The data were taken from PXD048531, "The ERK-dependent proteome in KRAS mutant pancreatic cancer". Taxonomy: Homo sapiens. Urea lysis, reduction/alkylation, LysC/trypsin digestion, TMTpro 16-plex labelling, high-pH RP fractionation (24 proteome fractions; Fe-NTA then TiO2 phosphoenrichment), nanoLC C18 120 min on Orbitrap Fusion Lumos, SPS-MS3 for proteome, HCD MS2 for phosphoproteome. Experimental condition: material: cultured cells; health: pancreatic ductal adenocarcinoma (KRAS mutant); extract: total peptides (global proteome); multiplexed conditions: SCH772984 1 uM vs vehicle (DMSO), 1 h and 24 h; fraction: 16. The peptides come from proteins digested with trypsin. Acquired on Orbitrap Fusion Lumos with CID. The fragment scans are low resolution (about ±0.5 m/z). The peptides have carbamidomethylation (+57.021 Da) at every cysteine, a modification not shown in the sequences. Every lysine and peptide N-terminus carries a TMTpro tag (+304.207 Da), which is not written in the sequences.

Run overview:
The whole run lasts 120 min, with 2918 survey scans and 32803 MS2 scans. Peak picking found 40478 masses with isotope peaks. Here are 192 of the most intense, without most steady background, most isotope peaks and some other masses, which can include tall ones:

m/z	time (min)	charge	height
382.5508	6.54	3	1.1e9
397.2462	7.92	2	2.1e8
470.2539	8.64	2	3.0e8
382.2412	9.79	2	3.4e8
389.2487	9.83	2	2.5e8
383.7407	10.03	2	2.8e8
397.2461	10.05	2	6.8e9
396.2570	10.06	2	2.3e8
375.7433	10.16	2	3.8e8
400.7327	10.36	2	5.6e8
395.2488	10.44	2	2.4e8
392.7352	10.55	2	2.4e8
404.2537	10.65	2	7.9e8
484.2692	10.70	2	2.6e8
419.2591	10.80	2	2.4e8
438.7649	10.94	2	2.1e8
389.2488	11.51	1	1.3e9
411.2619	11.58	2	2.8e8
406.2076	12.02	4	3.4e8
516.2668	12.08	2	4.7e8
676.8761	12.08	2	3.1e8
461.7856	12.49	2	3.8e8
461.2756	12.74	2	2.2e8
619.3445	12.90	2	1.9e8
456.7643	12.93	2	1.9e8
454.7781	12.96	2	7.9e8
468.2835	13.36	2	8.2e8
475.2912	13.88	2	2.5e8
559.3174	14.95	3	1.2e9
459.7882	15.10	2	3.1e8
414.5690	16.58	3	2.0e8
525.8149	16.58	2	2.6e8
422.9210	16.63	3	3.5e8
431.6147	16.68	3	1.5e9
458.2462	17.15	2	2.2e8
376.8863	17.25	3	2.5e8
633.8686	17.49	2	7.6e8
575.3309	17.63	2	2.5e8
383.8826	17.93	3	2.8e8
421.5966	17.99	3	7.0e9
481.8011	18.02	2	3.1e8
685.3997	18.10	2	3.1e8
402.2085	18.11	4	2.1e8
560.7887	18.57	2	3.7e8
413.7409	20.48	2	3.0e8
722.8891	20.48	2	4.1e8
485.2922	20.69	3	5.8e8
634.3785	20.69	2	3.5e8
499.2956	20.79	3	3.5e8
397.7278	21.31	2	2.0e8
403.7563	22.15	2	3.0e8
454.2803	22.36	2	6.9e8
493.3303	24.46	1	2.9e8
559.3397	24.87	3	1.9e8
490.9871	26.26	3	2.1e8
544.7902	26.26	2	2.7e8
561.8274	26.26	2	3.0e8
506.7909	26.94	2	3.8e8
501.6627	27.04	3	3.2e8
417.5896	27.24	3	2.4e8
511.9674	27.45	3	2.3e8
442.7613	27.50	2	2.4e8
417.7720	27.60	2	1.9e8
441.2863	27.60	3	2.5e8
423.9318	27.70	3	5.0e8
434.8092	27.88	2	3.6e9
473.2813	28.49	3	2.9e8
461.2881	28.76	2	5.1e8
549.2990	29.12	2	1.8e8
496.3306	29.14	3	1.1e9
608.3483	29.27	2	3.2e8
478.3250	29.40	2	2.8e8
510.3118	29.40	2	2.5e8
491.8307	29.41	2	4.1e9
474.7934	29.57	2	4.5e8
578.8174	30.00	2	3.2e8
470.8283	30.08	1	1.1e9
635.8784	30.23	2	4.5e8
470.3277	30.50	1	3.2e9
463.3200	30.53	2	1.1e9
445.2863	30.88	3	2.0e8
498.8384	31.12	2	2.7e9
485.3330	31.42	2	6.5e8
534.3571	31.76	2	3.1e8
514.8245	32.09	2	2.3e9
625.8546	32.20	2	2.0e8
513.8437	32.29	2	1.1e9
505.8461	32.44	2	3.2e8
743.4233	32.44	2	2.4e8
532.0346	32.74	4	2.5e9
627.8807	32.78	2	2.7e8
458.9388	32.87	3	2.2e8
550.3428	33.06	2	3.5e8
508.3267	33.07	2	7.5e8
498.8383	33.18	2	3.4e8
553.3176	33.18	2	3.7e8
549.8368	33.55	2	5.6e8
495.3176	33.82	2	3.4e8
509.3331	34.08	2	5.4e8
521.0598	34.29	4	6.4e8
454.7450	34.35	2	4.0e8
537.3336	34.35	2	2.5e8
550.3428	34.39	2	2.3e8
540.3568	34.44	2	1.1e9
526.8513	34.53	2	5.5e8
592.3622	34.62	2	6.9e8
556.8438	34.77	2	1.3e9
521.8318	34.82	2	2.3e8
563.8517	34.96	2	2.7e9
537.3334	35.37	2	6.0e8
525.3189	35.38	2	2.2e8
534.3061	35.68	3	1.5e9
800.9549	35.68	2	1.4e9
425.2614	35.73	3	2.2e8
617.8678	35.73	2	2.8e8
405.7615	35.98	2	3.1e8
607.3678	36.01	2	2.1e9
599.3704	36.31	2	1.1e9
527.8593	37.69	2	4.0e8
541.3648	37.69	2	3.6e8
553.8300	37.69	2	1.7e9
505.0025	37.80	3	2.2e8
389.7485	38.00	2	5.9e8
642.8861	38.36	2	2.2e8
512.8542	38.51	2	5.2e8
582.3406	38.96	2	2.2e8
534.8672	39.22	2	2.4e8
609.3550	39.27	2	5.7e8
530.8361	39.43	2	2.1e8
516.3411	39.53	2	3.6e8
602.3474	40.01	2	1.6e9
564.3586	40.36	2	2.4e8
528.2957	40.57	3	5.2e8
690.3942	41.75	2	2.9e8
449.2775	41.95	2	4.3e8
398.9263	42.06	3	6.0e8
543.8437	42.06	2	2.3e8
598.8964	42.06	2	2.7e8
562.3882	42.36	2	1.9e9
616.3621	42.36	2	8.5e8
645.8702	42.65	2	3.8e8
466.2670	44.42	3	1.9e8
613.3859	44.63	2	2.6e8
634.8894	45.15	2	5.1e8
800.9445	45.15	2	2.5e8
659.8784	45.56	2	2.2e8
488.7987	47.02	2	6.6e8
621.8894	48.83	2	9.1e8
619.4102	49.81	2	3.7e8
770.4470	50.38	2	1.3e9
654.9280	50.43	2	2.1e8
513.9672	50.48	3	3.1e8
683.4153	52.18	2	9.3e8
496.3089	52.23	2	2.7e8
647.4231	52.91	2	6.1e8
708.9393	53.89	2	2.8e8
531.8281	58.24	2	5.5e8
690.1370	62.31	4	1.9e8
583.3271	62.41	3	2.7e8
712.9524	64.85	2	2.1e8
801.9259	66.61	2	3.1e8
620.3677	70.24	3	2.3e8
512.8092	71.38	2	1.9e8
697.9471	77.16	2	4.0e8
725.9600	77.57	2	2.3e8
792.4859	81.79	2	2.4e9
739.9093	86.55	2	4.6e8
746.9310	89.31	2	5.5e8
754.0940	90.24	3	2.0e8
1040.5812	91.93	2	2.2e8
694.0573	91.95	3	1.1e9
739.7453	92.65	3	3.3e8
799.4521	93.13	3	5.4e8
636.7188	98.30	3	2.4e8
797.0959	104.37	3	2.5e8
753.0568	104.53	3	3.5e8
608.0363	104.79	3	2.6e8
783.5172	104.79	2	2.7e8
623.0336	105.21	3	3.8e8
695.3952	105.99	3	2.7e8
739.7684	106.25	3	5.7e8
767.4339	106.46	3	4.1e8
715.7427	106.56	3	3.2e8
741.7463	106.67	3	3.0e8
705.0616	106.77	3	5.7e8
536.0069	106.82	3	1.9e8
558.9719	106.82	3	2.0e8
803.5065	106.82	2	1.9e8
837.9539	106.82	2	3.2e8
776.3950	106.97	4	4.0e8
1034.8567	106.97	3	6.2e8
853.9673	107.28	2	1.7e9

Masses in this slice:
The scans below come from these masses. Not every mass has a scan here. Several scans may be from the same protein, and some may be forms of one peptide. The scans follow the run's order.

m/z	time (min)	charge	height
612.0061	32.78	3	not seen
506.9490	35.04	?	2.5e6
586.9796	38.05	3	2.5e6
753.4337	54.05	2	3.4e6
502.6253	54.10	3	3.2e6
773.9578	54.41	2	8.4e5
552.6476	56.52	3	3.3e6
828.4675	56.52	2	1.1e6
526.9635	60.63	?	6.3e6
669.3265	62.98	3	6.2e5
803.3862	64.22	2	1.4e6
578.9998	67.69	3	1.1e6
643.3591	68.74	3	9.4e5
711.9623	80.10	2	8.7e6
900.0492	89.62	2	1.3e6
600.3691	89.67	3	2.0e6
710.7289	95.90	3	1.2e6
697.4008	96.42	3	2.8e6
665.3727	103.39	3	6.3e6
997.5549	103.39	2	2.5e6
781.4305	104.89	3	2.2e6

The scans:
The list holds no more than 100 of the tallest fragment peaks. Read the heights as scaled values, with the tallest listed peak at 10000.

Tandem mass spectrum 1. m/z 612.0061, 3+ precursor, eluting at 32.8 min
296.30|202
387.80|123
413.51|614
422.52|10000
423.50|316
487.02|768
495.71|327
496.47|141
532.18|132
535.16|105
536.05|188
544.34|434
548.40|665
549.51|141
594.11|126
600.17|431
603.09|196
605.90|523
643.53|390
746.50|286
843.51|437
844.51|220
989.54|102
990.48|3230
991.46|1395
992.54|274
ID: GNSPNSEPPTPK isolated at M+1
Confidence: strong
Annotation:
* 422.52 = y5++ or b6-H2O++
* 495.71 = b7++
* 544.34 = b8++
* 548.40 = y2
* 549.51 = y2 isotope
* 605.90 = p-H2O+++
* 746.50 = y4
* 843.51 = y5
* 844.51 = y5 isotope
* 990.48 = b7
* 991.46 = b7 isotope

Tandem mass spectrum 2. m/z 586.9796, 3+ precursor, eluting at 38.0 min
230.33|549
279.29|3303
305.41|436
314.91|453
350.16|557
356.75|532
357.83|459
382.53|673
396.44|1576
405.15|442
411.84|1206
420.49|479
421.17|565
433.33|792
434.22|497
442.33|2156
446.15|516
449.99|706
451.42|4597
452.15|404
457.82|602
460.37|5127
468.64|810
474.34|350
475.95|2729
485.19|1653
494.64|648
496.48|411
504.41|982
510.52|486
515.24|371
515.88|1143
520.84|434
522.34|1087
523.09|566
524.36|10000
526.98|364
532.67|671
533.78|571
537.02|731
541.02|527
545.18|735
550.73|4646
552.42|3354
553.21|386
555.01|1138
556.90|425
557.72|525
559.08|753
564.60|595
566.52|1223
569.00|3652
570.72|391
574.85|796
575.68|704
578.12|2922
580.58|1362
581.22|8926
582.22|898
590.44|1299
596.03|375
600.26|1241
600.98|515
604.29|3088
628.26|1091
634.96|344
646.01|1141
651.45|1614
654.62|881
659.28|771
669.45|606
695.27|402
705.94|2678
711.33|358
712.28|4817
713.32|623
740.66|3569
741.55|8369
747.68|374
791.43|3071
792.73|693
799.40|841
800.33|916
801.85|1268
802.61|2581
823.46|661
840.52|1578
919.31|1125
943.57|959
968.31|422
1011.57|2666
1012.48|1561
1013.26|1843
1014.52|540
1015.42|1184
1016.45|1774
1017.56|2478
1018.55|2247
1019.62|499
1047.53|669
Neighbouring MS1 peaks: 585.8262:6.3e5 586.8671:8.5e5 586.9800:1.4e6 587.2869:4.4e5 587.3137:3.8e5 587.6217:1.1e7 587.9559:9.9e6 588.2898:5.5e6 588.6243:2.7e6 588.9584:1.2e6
ID: HWYQQCTK
Confidence: very strong
Annotation:
* 396.44 = b3++
* 411.84 = y4-H2O++
* 433.33 = y1-H2O
* 442.33 = b1
* 451.42 = y1
* 460.37 = b4++
* 475.95 = y5-H2O++
* 485.19 = y5++
* 524.36 = b5++
* 552.42 = y2
* 566.52 = y6++
* 581.22 = p-H2O+++
* 604.29 = b6++
* 628.26 = b2
* 646.01 = b7-H2O++
* 712.28 = y3
* 713.32 = y3 isotope
* 791.43 = b3
* 840.52 = y4
* 1047.53 = b5

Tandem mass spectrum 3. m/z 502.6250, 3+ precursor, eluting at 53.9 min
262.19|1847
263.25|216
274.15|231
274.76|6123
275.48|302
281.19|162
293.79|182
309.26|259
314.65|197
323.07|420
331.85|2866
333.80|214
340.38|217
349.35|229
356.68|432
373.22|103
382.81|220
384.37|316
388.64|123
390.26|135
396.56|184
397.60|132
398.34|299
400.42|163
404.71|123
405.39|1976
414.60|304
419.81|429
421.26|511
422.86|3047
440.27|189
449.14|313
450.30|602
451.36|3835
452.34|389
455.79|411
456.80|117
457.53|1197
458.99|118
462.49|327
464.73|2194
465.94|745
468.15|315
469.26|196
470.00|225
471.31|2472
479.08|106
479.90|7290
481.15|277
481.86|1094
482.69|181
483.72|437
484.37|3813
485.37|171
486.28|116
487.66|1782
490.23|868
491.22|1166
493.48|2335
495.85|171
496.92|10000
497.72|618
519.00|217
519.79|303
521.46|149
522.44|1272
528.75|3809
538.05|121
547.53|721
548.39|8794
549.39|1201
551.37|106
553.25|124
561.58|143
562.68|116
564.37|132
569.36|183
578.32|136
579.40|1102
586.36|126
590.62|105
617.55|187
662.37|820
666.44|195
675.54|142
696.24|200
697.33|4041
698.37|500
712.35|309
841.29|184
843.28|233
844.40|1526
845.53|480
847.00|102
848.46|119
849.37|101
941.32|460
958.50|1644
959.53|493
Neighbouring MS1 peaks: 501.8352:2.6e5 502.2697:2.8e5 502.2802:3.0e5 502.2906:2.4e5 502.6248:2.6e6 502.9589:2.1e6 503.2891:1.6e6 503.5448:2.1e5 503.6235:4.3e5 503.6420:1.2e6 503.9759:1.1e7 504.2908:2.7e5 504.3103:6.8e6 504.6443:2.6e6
ID: YTQFNPK
Confidence: very strong
Annotation:
* 274.76 = y2++
* 331.85 = y3++
* 405.39 = y4++
* 422.86 = b4++
* 451.36 = y1
* 452.34 = y1 isotope
* 479.90 = b5++
* 496.92 = p-H2O+++
* 528.75 = b6++
* 548.39 = y2
* 549.39 = y2 isotope
* 662.37 = y3
* 697.33 = b3
* 698.37 = b3 isotope
* 844.40 = b4
* 845.53 = b4 isotope
* 958.50 = b5
* 959.53 = b5 isotope

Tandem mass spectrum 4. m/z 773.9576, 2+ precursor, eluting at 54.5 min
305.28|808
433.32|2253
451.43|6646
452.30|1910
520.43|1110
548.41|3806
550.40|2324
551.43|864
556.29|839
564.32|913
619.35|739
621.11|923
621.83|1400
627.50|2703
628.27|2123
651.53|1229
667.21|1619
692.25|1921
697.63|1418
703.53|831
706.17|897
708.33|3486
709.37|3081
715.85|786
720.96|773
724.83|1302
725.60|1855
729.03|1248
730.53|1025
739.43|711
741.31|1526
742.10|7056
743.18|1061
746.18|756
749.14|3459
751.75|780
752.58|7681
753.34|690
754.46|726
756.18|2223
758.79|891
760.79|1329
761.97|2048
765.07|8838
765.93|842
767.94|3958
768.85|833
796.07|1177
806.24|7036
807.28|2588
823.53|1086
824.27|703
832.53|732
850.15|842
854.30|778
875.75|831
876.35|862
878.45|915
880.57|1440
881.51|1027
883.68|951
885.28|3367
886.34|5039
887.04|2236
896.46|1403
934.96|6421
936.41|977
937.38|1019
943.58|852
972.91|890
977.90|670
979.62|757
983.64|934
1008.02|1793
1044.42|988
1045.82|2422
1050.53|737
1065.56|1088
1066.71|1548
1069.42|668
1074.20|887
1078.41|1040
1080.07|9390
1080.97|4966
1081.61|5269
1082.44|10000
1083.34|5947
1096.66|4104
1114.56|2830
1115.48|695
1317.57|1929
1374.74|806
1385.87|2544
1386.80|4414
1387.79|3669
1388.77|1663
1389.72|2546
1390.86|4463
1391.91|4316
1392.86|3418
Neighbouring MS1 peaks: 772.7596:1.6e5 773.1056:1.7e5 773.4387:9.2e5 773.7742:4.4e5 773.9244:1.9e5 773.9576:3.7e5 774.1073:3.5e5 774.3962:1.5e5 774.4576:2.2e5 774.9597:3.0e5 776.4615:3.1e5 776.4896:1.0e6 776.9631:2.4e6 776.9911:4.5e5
ID: QSFTQSLK
Confidence: very strong
Annotation:
* 433.32 = b1 or y1-H2O
* 451.43 = y1
* 452.30 = y1 isotope
* 520.43 = b2
* 564.32 = y2
* 651.53 = y3
* 667.21 = b3
* 765.07 = p-H2O++
* 878.45 = b5-H2O
* 880.57 = y5
* 881.51 = y5 isotope
* 896.46 = b5
* 983.64 = b6
* 1096.66 = b7
* 1114.56 = y7
* 1115.48 = y7 isotope

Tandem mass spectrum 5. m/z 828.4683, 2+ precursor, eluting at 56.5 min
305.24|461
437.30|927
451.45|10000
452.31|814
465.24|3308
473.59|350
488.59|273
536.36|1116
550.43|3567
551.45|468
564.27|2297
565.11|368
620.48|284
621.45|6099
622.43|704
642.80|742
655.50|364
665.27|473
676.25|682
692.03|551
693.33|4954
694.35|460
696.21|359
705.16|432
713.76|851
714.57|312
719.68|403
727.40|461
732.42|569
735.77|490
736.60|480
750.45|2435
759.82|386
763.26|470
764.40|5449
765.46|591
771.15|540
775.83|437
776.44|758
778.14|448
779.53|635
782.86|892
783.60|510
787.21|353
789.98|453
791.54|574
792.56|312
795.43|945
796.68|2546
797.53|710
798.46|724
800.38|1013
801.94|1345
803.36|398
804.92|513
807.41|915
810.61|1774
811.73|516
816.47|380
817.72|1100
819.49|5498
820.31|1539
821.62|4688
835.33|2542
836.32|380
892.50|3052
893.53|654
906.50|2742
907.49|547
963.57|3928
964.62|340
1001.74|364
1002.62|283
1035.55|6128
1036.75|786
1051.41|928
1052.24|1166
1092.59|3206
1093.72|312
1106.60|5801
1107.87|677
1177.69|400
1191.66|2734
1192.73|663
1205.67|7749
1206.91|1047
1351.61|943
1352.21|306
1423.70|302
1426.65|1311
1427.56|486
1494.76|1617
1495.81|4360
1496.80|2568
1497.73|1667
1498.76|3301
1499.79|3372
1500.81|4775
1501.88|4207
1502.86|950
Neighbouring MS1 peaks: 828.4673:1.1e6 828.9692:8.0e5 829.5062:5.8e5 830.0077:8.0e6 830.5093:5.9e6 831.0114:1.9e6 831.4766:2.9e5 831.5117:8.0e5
ID: CVEAAAEAVK
Confidence: very strong
Annotation:
* 437.30 = a1
* 451.45 = y1
* 452.31 = y1 isotope
* 465.24 = b1
* 536.36 = a2
* 550.43 = y2
* 551.45 = y2 isotope
* 564.27 = b2
* 565.11 = b2 isotope
* 621.45 = y3
* 622.43 = y3 isotope
* 665.27 = a3
* 693.33 = b3
* 694.35 = b3 isotope
* 732.42 = y4-H2O
* 750.45 = y4
* 764.40 = b4
* 765.46 = b4 isotope
* 807.41 = a5
* 819.49 = p-H2O++
* 821.62 = y5
* 835.33 = b5
* 836.32 = b5 isotope
* 892.50 = y6
* 893.53 = y6 isotope
* 906.50 = b6
* 907.49 = b6 isotope
* 963.57 = y7
* 964.62 = y7 isotope
* 1035.55 = b7
* 1092.59 = y8
* 1093.72 = y8 isotope
* 1106.60 = b8
* 1191.66 = y9
* 1192.73 = y9 isotope
* 1205.67 = b9

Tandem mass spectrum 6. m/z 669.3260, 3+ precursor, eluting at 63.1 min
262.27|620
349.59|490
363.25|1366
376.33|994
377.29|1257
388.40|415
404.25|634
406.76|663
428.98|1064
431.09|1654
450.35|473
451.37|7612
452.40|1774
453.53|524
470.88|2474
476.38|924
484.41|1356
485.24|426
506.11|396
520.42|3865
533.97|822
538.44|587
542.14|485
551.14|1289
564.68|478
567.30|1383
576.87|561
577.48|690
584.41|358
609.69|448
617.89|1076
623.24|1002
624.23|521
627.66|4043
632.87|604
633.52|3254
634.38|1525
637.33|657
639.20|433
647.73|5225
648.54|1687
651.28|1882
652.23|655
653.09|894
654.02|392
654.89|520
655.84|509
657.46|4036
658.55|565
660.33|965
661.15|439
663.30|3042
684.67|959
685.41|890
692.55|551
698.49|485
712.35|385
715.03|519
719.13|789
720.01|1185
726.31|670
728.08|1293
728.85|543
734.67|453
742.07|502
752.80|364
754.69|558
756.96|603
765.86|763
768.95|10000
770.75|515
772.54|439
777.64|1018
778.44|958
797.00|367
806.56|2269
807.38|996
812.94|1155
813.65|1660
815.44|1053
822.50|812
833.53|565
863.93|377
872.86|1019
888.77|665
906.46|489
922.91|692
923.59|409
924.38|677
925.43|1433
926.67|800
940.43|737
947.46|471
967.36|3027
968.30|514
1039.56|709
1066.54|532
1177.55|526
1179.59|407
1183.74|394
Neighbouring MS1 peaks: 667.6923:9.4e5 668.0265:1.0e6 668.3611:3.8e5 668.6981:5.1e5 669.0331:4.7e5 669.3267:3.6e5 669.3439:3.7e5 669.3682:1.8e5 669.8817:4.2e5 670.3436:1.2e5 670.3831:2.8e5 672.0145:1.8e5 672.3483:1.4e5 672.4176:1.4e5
ID: VYMNQVCDDTITSR
Confidence: strong
Annotation:
* 363.25 = y3
* 376.33 = a1
* 470.88 = b5++
* 476.38 = y4
* 484.41 = y8++
* 520.42 = b6++
* 533.97 = y9++
* 567.30 = b2
* 654.89 = y11++
* 657.46 = b8++
* 663.30 = p-H2O+++
* 698.49 = b3
* 822.50 = b11++
* 872.86 = b12++
* 940.43 = b5
* 967.36 = y8
* 968.30 = y8 isotope
* 1039.56 = b6
* 1066.54 = y9

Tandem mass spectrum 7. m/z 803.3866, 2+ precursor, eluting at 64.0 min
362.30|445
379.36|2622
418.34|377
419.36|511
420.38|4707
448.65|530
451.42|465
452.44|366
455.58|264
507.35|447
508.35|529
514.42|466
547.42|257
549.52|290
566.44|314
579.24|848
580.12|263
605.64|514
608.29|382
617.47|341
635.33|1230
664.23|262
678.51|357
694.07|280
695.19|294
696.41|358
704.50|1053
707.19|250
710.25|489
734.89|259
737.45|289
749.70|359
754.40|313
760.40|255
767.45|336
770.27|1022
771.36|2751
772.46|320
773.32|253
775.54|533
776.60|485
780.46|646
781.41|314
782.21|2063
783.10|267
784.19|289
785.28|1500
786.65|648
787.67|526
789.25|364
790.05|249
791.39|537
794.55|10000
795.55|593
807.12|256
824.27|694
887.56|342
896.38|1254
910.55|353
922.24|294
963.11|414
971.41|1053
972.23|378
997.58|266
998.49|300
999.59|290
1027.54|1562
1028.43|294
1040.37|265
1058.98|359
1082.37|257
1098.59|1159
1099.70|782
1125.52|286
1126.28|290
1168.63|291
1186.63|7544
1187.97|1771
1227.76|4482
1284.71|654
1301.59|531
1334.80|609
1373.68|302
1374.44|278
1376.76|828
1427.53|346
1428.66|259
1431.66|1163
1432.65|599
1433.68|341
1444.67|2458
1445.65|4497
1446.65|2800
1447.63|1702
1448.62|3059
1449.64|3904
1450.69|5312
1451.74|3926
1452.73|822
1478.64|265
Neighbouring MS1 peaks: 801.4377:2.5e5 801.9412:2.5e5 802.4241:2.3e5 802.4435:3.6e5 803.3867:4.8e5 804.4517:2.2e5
ID: DSQFNMAEGFR
Confidence: very strong
Annotation:
* 362.30 = y3-NH3
* 379.36 = y3
* 420.38 = b1
* 507.35 = b2
* 508.35 = y4
* 579.24 = y5
* 580.12 = y5 isotope
* 617.47 = b3-H2O
* 635.33 = b3
* 754.40 = a4
* 782.21 = b4
* 783.10 = b4 isotope
* 794.55 = p-H2O++
* 896.38 = b5
* 971.41 = y8
* 972.23 = y8 isotope
* 1027.54 = b6
* 1028.43 = b6 isotope
* 1098.59 = b7
* 1168.63 = y10-H2O
* 1186.63 = y10
* 1227.76 = b8
* 1284.71 = b9
* 1431.66 = b10
* 1432.65 = b10 isotope

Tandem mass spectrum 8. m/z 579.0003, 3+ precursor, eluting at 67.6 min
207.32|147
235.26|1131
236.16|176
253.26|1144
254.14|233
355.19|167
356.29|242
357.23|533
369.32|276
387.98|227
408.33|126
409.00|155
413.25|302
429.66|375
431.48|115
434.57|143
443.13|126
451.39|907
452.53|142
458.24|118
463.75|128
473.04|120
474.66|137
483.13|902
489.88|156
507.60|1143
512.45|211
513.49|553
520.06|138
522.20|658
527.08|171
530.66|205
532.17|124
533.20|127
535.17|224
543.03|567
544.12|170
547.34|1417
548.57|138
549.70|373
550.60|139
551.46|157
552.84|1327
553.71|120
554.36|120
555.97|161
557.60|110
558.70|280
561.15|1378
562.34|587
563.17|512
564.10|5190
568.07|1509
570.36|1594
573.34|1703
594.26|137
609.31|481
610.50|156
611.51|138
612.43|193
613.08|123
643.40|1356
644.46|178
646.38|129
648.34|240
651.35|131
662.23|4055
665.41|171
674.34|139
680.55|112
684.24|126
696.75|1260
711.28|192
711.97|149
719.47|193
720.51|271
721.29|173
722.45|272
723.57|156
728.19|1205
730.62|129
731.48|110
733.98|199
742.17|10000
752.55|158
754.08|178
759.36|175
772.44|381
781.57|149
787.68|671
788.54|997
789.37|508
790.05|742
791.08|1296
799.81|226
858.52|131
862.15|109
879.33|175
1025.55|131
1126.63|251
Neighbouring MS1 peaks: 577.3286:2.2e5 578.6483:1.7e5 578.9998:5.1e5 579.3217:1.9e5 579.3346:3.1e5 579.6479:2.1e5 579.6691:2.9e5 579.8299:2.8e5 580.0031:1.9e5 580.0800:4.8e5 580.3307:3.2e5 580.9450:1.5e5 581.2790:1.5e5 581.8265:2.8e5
ID: KFEIPVCPH
Confidence: very strong
Annotation:
* 235.26 = y2-H2O
* 253.26 = y2
* 369.32 = b1++
* 413.25 = y3
* 507.60 = b3++
* 564.10 = b4++
* 573.34 = p-H2O+++
* 609.31 = y5
* 610.50 = y5 isotope
* 662.23 = b6++
* 722.45 = y6
* 723.57 = y6 isotope
* 742.17 = b7++
* 1126.63 = b4

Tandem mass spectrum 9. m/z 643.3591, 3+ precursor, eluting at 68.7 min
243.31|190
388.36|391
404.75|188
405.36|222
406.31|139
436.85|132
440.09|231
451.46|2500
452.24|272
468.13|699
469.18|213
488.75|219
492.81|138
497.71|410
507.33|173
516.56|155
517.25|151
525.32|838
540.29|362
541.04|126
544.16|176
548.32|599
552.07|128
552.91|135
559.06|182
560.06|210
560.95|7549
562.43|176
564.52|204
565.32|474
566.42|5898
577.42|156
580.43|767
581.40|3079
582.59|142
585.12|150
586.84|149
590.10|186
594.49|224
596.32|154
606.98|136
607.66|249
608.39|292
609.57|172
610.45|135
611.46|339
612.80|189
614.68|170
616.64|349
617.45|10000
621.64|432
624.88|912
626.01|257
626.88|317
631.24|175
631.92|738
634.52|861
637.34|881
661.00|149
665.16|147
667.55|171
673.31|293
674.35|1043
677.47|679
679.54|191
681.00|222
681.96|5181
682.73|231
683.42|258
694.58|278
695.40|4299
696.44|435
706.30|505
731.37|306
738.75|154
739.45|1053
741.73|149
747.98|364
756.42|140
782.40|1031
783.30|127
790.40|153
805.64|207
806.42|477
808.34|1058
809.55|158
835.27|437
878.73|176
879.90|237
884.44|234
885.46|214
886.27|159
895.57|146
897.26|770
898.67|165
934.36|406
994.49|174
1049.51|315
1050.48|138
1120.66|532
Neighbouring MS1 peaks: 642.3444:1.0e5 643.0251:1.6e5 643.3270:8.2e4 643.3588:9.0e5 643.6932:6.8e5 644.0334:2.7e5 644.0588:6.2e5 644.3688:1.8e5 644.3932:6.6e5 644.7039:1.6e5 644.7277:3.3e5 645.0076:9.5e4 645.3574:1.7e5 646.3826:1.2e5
ID: YIPQQDALEDK
Confidence: very strong
Annotation:
* 451.46 = y1
* 525.32 = b6++
* 548.32 = y2-H2O
* 560.95 = b7++
* 566.42 = y2
* 581.40 = b2
* 582.59 = b2 isotope
* 617.45 = b8++
* 637.34 = p-H2O+++
* 674.35 = y9++
* 677.47 = y3-H2O
* 681.96 = b9++
* 695.40 = y3
* 696.44 = y3 isotope
* 739.45 = b10++
* 806.42 = b4
* 808.34 = y4
* 1049.51 = b6
* 1050.48 = b6 isotope
* 1120.66 = b7

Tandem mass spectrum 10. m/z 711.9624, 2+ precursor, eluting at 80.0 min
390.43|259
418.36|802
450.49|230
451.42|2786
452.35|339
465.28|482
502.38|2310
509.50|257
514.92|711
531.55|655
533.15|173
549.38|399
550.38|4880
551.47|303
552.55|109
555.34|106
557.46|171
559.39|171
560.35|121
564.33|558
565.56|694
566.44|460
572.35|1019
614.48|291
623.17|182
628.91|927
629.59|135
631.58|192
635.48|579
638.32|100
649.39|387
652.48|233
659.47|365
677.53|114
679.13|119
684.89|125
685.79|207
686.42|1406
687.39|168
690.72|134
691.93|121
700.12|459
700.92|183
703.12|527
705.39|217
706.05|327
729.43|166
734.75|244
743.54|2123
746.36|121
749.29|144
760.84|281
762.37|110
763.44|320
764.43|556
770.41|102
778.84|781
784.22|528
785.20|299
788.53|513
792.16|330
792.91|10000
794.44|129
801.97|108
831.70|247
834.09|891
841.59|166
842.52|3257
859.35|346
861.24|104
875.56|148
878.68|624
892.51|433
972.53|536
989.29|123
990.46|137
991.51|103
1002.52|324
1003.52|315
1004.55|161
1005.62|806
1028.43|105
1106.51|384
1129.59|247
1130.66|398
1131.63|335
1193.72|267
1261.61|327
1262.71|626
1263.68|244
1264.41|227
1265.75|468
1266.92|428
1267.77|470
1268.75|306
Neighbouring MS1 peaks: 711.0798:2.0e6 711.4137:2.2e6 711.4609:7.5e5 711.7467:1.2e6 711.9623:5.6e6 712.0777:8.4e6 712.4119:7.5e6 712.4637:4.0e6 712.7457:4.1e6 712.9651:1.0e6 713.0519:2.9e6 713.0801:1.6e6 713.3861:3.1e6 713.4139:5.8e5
ID: LLQEALK
Confidence: strong
Annotation:
* 390.43 = a1
* 418.36 = b1
* 451.42 = y1
* 452.35 = y1 isotope
* 531.55 = b2
* 564.33 = y2
* 635.48 = y3
* 659.47 = b3
* 764.43 = y4
* 788.53 = b4
* 842.52 = b5-NH3
* 892.51 = y5
* 972.53 = b6
* 1005.62 = y6

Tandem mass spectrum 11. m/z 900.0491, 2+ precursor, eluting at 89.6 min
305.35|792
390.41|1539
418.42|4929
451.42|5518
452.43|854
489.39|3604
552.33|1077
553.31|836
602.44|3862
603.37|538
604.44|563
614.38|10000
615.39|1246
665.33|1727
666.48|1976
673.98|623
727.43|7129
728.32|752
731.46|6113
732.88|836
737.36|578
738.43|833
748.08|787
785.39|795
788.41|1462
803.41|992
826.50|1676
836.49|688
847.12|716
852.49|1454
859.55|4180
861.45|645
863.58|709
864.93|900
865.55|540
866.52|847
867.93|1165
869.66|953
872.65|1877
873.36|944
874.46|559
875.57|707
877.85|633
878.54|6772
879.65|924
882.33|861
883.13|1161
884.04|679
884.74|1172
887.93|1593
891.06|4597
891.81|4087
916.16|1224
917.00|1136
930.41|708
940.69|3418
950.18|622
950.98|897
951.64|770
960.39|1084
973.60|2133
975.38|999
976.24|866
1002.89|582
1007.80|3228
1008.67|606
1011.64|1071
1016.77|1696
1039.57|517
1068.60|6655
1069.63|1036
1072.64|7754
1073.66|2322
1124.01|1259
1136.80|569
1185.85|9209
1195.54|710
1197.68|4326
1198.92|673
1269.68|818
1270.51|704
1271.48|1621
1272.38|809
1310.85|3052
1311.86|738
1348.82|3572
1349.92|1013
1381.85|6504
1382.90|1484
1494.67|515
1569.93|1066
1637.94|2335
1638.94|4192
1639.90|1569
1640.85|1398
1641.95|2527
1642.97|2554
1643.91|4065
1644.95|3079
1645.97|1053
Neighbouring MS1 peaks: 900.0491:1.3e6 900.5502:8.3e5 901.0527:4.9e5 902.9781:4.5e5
ID: IALEGANVIYK
Confidence: very strong
Annotation:
* 390.41 = a1
* 418.42 = b1
* 451.42 = y1
* 452.43 = y1 isotope
* 489.39 = b2
* 602.44 = b3
* 603.37 = b3 isotope
* 614.38 = y2
* 615.39 = y2 isotope
* 727.43 = y3
* 728.32 = y3 isotope
* 731.46 = b4
* 788.41 = b5
* 826.50 = y4
* 859.55 = b6
* 891.06 = p-H2O++
* 940.69 = y5
* 973.60 = b7
* 1011.64 = y6
* 1068.60 = y7
* 1069.63 = y7 isotope
* 1072.64 = b8
* 1073.66 = b8 isotope
* 1185.85 = b9
* 1197.68 = y8
* 1310.85 = y9
* 1311.86 = y9 isotope
* 1348.82 = b10
* 1349.92 = b10 isotope
* 1381.85 = y10
* 1382.90 = y10 isotope

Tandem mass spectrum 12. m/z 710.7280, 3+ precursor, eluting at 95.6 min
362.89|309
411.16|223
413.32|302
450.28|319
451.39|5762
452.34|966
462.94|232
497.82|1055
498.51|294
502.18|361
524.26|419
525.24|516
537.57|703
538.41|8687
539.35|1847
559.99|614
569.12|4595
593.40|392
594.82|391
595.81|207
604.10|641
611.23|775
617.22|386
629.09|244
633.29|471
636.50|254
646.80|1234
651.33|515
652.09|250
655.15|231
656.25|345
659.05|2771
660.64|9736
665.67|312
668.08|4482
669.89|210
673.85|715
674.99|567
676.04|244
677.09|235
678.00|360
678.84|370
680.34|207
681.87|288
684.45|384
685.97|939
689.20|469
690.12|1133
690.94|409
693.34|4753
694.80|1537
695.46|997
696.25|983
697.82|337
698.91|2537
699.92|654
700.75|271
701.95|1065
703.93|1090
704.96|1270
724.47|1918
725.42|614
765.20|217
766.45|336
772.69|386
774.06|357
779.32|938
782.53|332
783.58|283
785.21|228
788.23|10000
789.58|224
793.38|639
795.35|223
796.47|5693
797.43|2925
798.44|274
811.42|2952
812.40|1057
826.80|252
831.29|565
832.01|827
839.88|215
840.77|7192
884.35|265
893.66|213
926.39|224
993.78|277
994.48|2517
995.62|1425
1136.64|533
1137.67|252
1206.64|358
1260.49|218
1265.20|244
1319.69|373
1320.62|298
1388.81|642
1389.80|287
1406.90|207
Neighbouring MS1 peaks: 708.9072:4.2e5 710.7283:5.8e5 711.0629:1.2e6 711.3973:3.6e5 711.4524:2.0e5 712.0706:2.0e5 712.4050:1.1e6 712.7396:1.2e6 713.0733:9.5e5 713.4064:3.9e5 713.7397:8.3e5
ID: IASGYPTPDISWSK
Confidence: very strong
Annotation:
* 451.39 = y1
* 452.34 = y1 isotope
* 497.82 = b7++
* 538.41 = y2
* 539.35 = y2 isotope
* 569.12 = y7++
* 659.05 = y9-H2O++
* 660.64 = b10++
* 668.08 = y9++
* 703.93 = b11++
* 704.96 = p-H2O+++
* 724.47 = y3
* 725.42 = y3 isotope
* 788.23 = b12-H2O++
* 796.47 = b5
* 797.43 = b5 isotope
* 811.42 = y4
* 812.40 = y4 isotope
* 840.77 = b13++
* 893.66 = b6
* 994.48 = b7
* 995.62 = b7 isotope
* 1136.64 = y7
* 1137.67 = y7 isotope
* 1206.64 = b9
* 1319.69 = b10
* 1320.62 = b10 isotope
* 1388.81 = b11-H2O
* 1389.80 = b11-H2O isotope
* 1406.90 = b11

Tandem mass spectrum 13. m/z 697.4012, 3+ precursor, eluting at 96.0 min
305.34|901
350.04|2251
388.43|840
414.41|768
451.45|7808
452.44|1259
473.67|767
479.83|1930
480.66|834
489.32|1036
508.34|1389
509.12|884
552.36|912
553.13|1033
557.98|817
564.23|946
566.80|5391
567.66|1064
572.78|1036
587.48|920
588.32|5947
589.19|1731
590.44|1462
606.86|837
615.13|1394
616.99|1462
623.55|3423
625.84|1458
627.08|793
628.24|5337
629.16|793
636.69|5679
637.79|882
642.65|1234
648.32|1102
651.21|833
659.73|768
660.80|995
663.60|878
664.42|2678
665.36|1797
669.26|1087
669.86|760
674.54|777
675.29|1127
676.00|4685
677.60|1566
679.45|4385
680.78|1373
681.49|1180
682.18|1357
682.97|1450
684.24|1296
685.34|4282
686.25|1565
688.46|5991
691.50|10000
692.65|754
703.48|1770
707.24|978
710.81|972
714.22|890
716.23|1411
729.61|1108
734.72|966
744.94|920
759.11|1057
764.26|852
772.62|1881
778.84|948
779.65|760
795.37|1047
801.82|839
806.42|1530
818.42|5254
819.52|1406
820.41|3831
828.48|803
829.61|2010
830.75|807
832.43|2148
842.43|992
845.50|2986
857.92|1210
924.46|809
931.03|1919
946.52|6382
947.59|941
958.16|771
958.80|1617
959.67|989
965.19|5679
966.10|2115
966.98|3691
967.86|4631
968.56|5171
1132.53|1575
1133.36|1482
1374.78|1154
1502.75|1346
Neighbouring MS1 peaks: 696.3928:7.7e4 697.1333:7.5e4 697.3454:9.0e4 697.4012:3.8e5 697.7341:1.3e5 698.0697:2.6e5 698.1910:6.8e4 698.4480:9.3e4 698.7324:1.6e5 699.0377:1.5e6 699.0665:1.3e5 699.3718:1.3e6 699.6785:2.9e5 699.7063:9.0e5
ID: ALTLDQWLEQHK
Confidence: very strong
Annotation:
* 451.45 = y1
* 452.44 = y1 isotope
* 473.67 = b6++
* 479.83 = y5++
* 489.32 = b2
* 557.98 = b7-H2O++
* 566.80 = b7++
* 572.78 = y6++
* 588.32 = y2
* 589.19 = y2 isotope
* 590.44 = b3
* 623.55 = b8++
* 636.69 = y7++
* 685.34 = b4-H2O or y8-H2O++
* 691.50 = p-H2O+++
* 703.48 = b4
* 818.42 = b5
* 819.52 = b5 isotope
* 820.41 = b11++
* 845.50 = y4
* 857.92 = y11++
* 946.52 = b6
* 947.59 = b6 isotope
* 1132.53 = b7
* 1374.78 = b9
* 1502.75 = b10

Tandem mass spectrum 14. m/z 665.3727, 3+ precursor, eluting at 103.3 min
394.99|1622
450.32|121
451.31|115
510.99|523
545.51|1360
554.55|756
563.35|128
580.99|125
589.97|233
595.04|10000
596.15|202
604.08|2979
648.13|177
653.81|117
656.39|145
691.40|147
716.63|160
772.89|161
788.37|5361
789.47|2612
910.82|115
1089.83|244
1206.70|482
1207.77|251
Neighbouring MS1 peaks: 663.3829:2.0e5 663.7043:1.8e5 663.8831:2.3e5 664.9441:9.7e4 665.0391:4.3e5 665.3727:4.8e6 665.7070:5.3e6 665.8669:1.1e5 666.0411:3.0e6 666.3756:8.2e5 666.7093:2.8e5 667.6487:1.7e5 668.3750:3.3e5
ID: LTFPEQSVPGALQFR
Confidence: strong
Annotation:
* 394.99 = y7++
* 510.99 = b6++
* 545.51 = b7-H2O++
* 554.55 = b7++
* 563.35 = y4
* 595.04 = b8-H2O++
* 604.08 = b8++
* 691.40 = y6
* 788.37 = y7
* 789.47 = y7 isotope
* 1206.70 = b8
* 1207.77 = b8 isotope

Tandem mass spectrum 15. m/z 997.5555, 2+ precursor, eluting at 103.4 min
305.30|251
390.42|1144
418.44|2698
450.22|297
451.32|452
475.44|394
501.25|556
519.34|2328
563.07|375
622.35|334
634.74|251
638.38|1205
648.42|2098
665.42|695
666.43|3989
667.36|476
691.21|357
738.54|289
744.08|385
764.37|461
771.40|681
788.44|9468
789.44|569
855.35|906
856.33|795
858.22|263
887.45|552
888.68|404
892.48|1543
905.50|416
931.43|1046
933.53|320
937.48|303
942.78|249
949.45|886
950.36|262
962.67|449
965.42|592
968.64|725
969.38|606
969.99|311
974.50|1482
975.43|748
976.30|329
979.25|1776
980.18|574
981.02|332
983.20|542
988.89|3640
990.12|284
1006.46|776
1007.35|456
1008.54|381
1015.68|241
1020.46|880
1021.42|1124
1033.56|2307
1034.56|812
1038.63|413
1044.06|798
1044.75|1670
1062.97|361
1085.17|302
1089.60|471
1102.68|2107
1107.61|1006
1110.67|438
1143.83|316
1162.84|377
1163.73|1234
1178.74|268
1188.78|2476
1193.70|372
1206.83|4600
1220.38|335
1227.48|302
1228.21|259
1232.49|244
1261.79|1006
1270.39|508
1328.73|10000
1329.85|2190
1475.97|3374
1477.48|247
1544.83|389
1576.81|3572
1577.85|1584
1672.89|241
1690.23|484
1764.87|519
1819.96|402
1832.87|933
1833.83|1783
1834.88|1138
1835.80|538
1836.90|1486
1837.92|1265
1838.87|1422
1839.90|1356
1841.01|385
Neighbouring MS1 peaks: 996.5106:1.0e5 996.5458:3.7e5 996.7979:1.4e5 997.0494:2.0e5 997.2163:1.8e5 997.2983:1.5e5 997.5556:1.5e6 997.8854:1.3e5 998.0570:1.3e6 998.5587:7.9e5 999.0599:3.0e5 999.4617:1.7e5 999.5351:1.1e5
ID: LTFPEQSVPGALQFR
Confidence: very strong
Annotation:
* 390.42 = a1
* 418.44 = b1
* 450.22 = y3
* 501.25 = b2-H2O
* 519.34 = b2
* 638.38 = a3
* 648.42 = b3-H2O
* 666.43 = b3
* 667.36 = b3 isotope
* 738.54 = y13++
* 771.40 = y7-NH3
* 788.44 = y7
* 789.44 = y7 isotope
* 887.45 = y8
* 892.48 = b5
* 974.50 = y9
* 975.43 = y9 isotope
* 988.89 = p-H2O++
* 1020.46 = b6
* 1089.60 = b7-H2O
* 1102.68 = y10
* 1107.61 = b7
* 1178.74 = a8
* 1188.78 = b8-H2O
* 1206.83 = b8
* 1328.73 = y12
* 1329.85 = y12 isotope
* 1475.97 = y13
* 1544.83 = b12
* 1576.81 = y14
* 1577.85 = y14 isotope
* 1672.89 = b13
* 1819.96 = b14

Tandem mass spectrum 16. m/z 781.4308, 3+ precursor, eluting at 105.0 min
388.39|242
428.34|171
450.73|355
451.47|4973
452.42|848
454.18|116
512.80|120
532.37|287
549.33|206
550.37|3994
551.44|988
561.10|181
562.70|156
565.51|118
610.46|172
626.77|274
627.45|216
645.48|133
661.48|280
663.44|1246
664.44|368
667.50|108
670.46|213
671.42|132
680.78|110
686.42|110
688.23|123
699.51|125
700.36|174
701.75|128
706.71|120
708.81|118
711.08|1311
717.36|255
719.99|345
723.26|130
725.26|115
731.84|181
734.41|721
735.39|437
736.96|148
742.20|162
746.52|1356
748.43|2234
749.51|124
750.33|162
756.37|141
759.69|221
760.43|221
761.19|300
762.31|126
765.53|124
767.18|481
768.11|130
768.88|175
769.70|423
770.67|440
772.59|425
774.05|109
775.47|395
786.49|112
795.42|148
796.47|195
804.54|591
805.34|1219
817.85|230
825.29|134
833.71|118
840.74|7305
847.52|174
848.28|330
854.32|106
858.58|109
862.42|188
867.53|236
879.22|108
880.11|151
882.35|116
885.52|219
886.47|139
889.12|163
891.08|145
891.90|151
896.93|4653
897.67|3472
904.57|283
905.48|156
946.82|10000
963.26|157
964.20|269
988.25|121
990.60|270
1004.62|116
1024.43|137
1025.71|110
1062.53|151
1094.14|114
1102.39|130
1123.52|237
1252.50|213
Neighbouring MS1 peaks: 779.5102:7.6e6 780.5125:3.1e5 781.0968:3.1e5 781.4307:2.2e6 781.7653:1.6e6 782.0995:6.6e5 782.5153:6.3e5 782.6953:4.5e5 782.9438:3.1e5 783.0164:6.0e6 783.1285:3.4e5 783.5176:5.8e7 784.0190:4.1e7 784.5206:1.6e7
ID: GEDEAAM[Oxidation]VESVGLALVK
Confidence: very strong
Annotation:
* 451.47 = y1
* 452.42 = y1 isotope
* 532.37 = y2-H2O
* 550.37 = y2
* 551.44 = y2 isotope
* 626.77 = b9++
* 661.48 = b10-H2O++
* 663.44 = y3
* 664.44 = y3 isotope
* 670.46 = b10++
* 711.08 = b11-H2O++
* 717.36 = b4-H2O
* 719.99 = b11++
* 734.41 = y4
* 735.39 = b4
* 748.43 = b12++
* 804.54 = y13++
* 805.34 = b13++
* 840.74 = b14++
* 896.93 = b15++
* 904.57 = y6
* 905.48 = y6 isotope
* 946.82 = b16++
* 1123.52 = b8
* 1252.50 = b9

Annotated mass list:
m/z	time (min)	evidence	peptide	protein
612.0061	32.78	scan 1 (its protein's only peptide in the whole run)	GNSPNSEPPTPK isolated at M+1	PRRC2A (rests on one peptide)
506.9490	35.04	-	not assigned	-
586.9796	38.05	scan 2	HWYQQCTK	OAS3
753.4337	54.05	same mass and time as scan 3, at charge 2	YTQFNPK	GNE
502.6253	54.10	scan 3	YTQFNPK	GNE
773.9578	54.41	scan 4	QSFTQSLK	KIF13A
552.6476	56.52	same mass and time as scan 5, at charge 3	CVEAAAEAVK	GNE
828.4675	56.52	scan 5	CVEAAAEAVK	GNE
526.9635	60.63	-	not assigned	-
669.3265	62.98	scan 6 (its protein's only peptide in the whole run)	VYMNQVCDDTITSR	ARMCX3 (rests on one peptide)
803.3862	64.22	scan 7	DSQFNMAEGFR	OAS3
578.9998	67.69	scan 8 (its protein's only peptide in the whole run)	KFEIPVCPH	ENOSF1 (rests on one peptide)
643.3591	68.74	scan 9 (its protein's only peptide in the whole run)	YIPQQDALEDK	FARP1 (rests on one peptide)
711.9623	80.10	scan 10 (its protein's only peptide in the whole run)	LLQEALK	SURF6 (rests on one peptide)
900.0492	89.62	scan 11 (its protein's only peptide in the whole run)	IALEGANVIYK	TBPL1 (rests on one peptide)
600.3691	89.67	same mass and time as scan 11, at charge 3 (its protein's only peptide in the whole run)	IALEGANVIYK	TBPL1 (rests on one peptide)
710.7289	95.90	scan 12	IASGYPTPDISWSK	HSPG2
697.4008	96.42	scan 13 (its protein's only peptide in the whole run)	ALTLDQWLEQHK	NMRAL1 (rests on one peptide)
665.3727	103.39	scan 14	LTFPEQSVPGALQFR	OAS3
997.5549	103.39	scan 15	LTFPEQSVPGALQFR	OAS3
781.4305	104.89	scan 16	GEDEAAM[Oxidation]VESVGLALVK	GNE

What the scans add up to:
- Scans 2, 7, 14 and 15: 3 peptides of 2'-5'-oligoadenylate synthase 3 (OAS3, Q9Y6K5). These scans cover residues 118-132, 951-958 and 986-996 of its 1087 residues.
- Scans 3, 5 and 16: 3 peptides of Bifunctional UDP-N-acetylglucosamine 2-epimerase/N-acetylmannosamine kinase (GNE, Q9Y223). These scans cover residues 78-94, 434-440 and 453-462 of its 722 residues.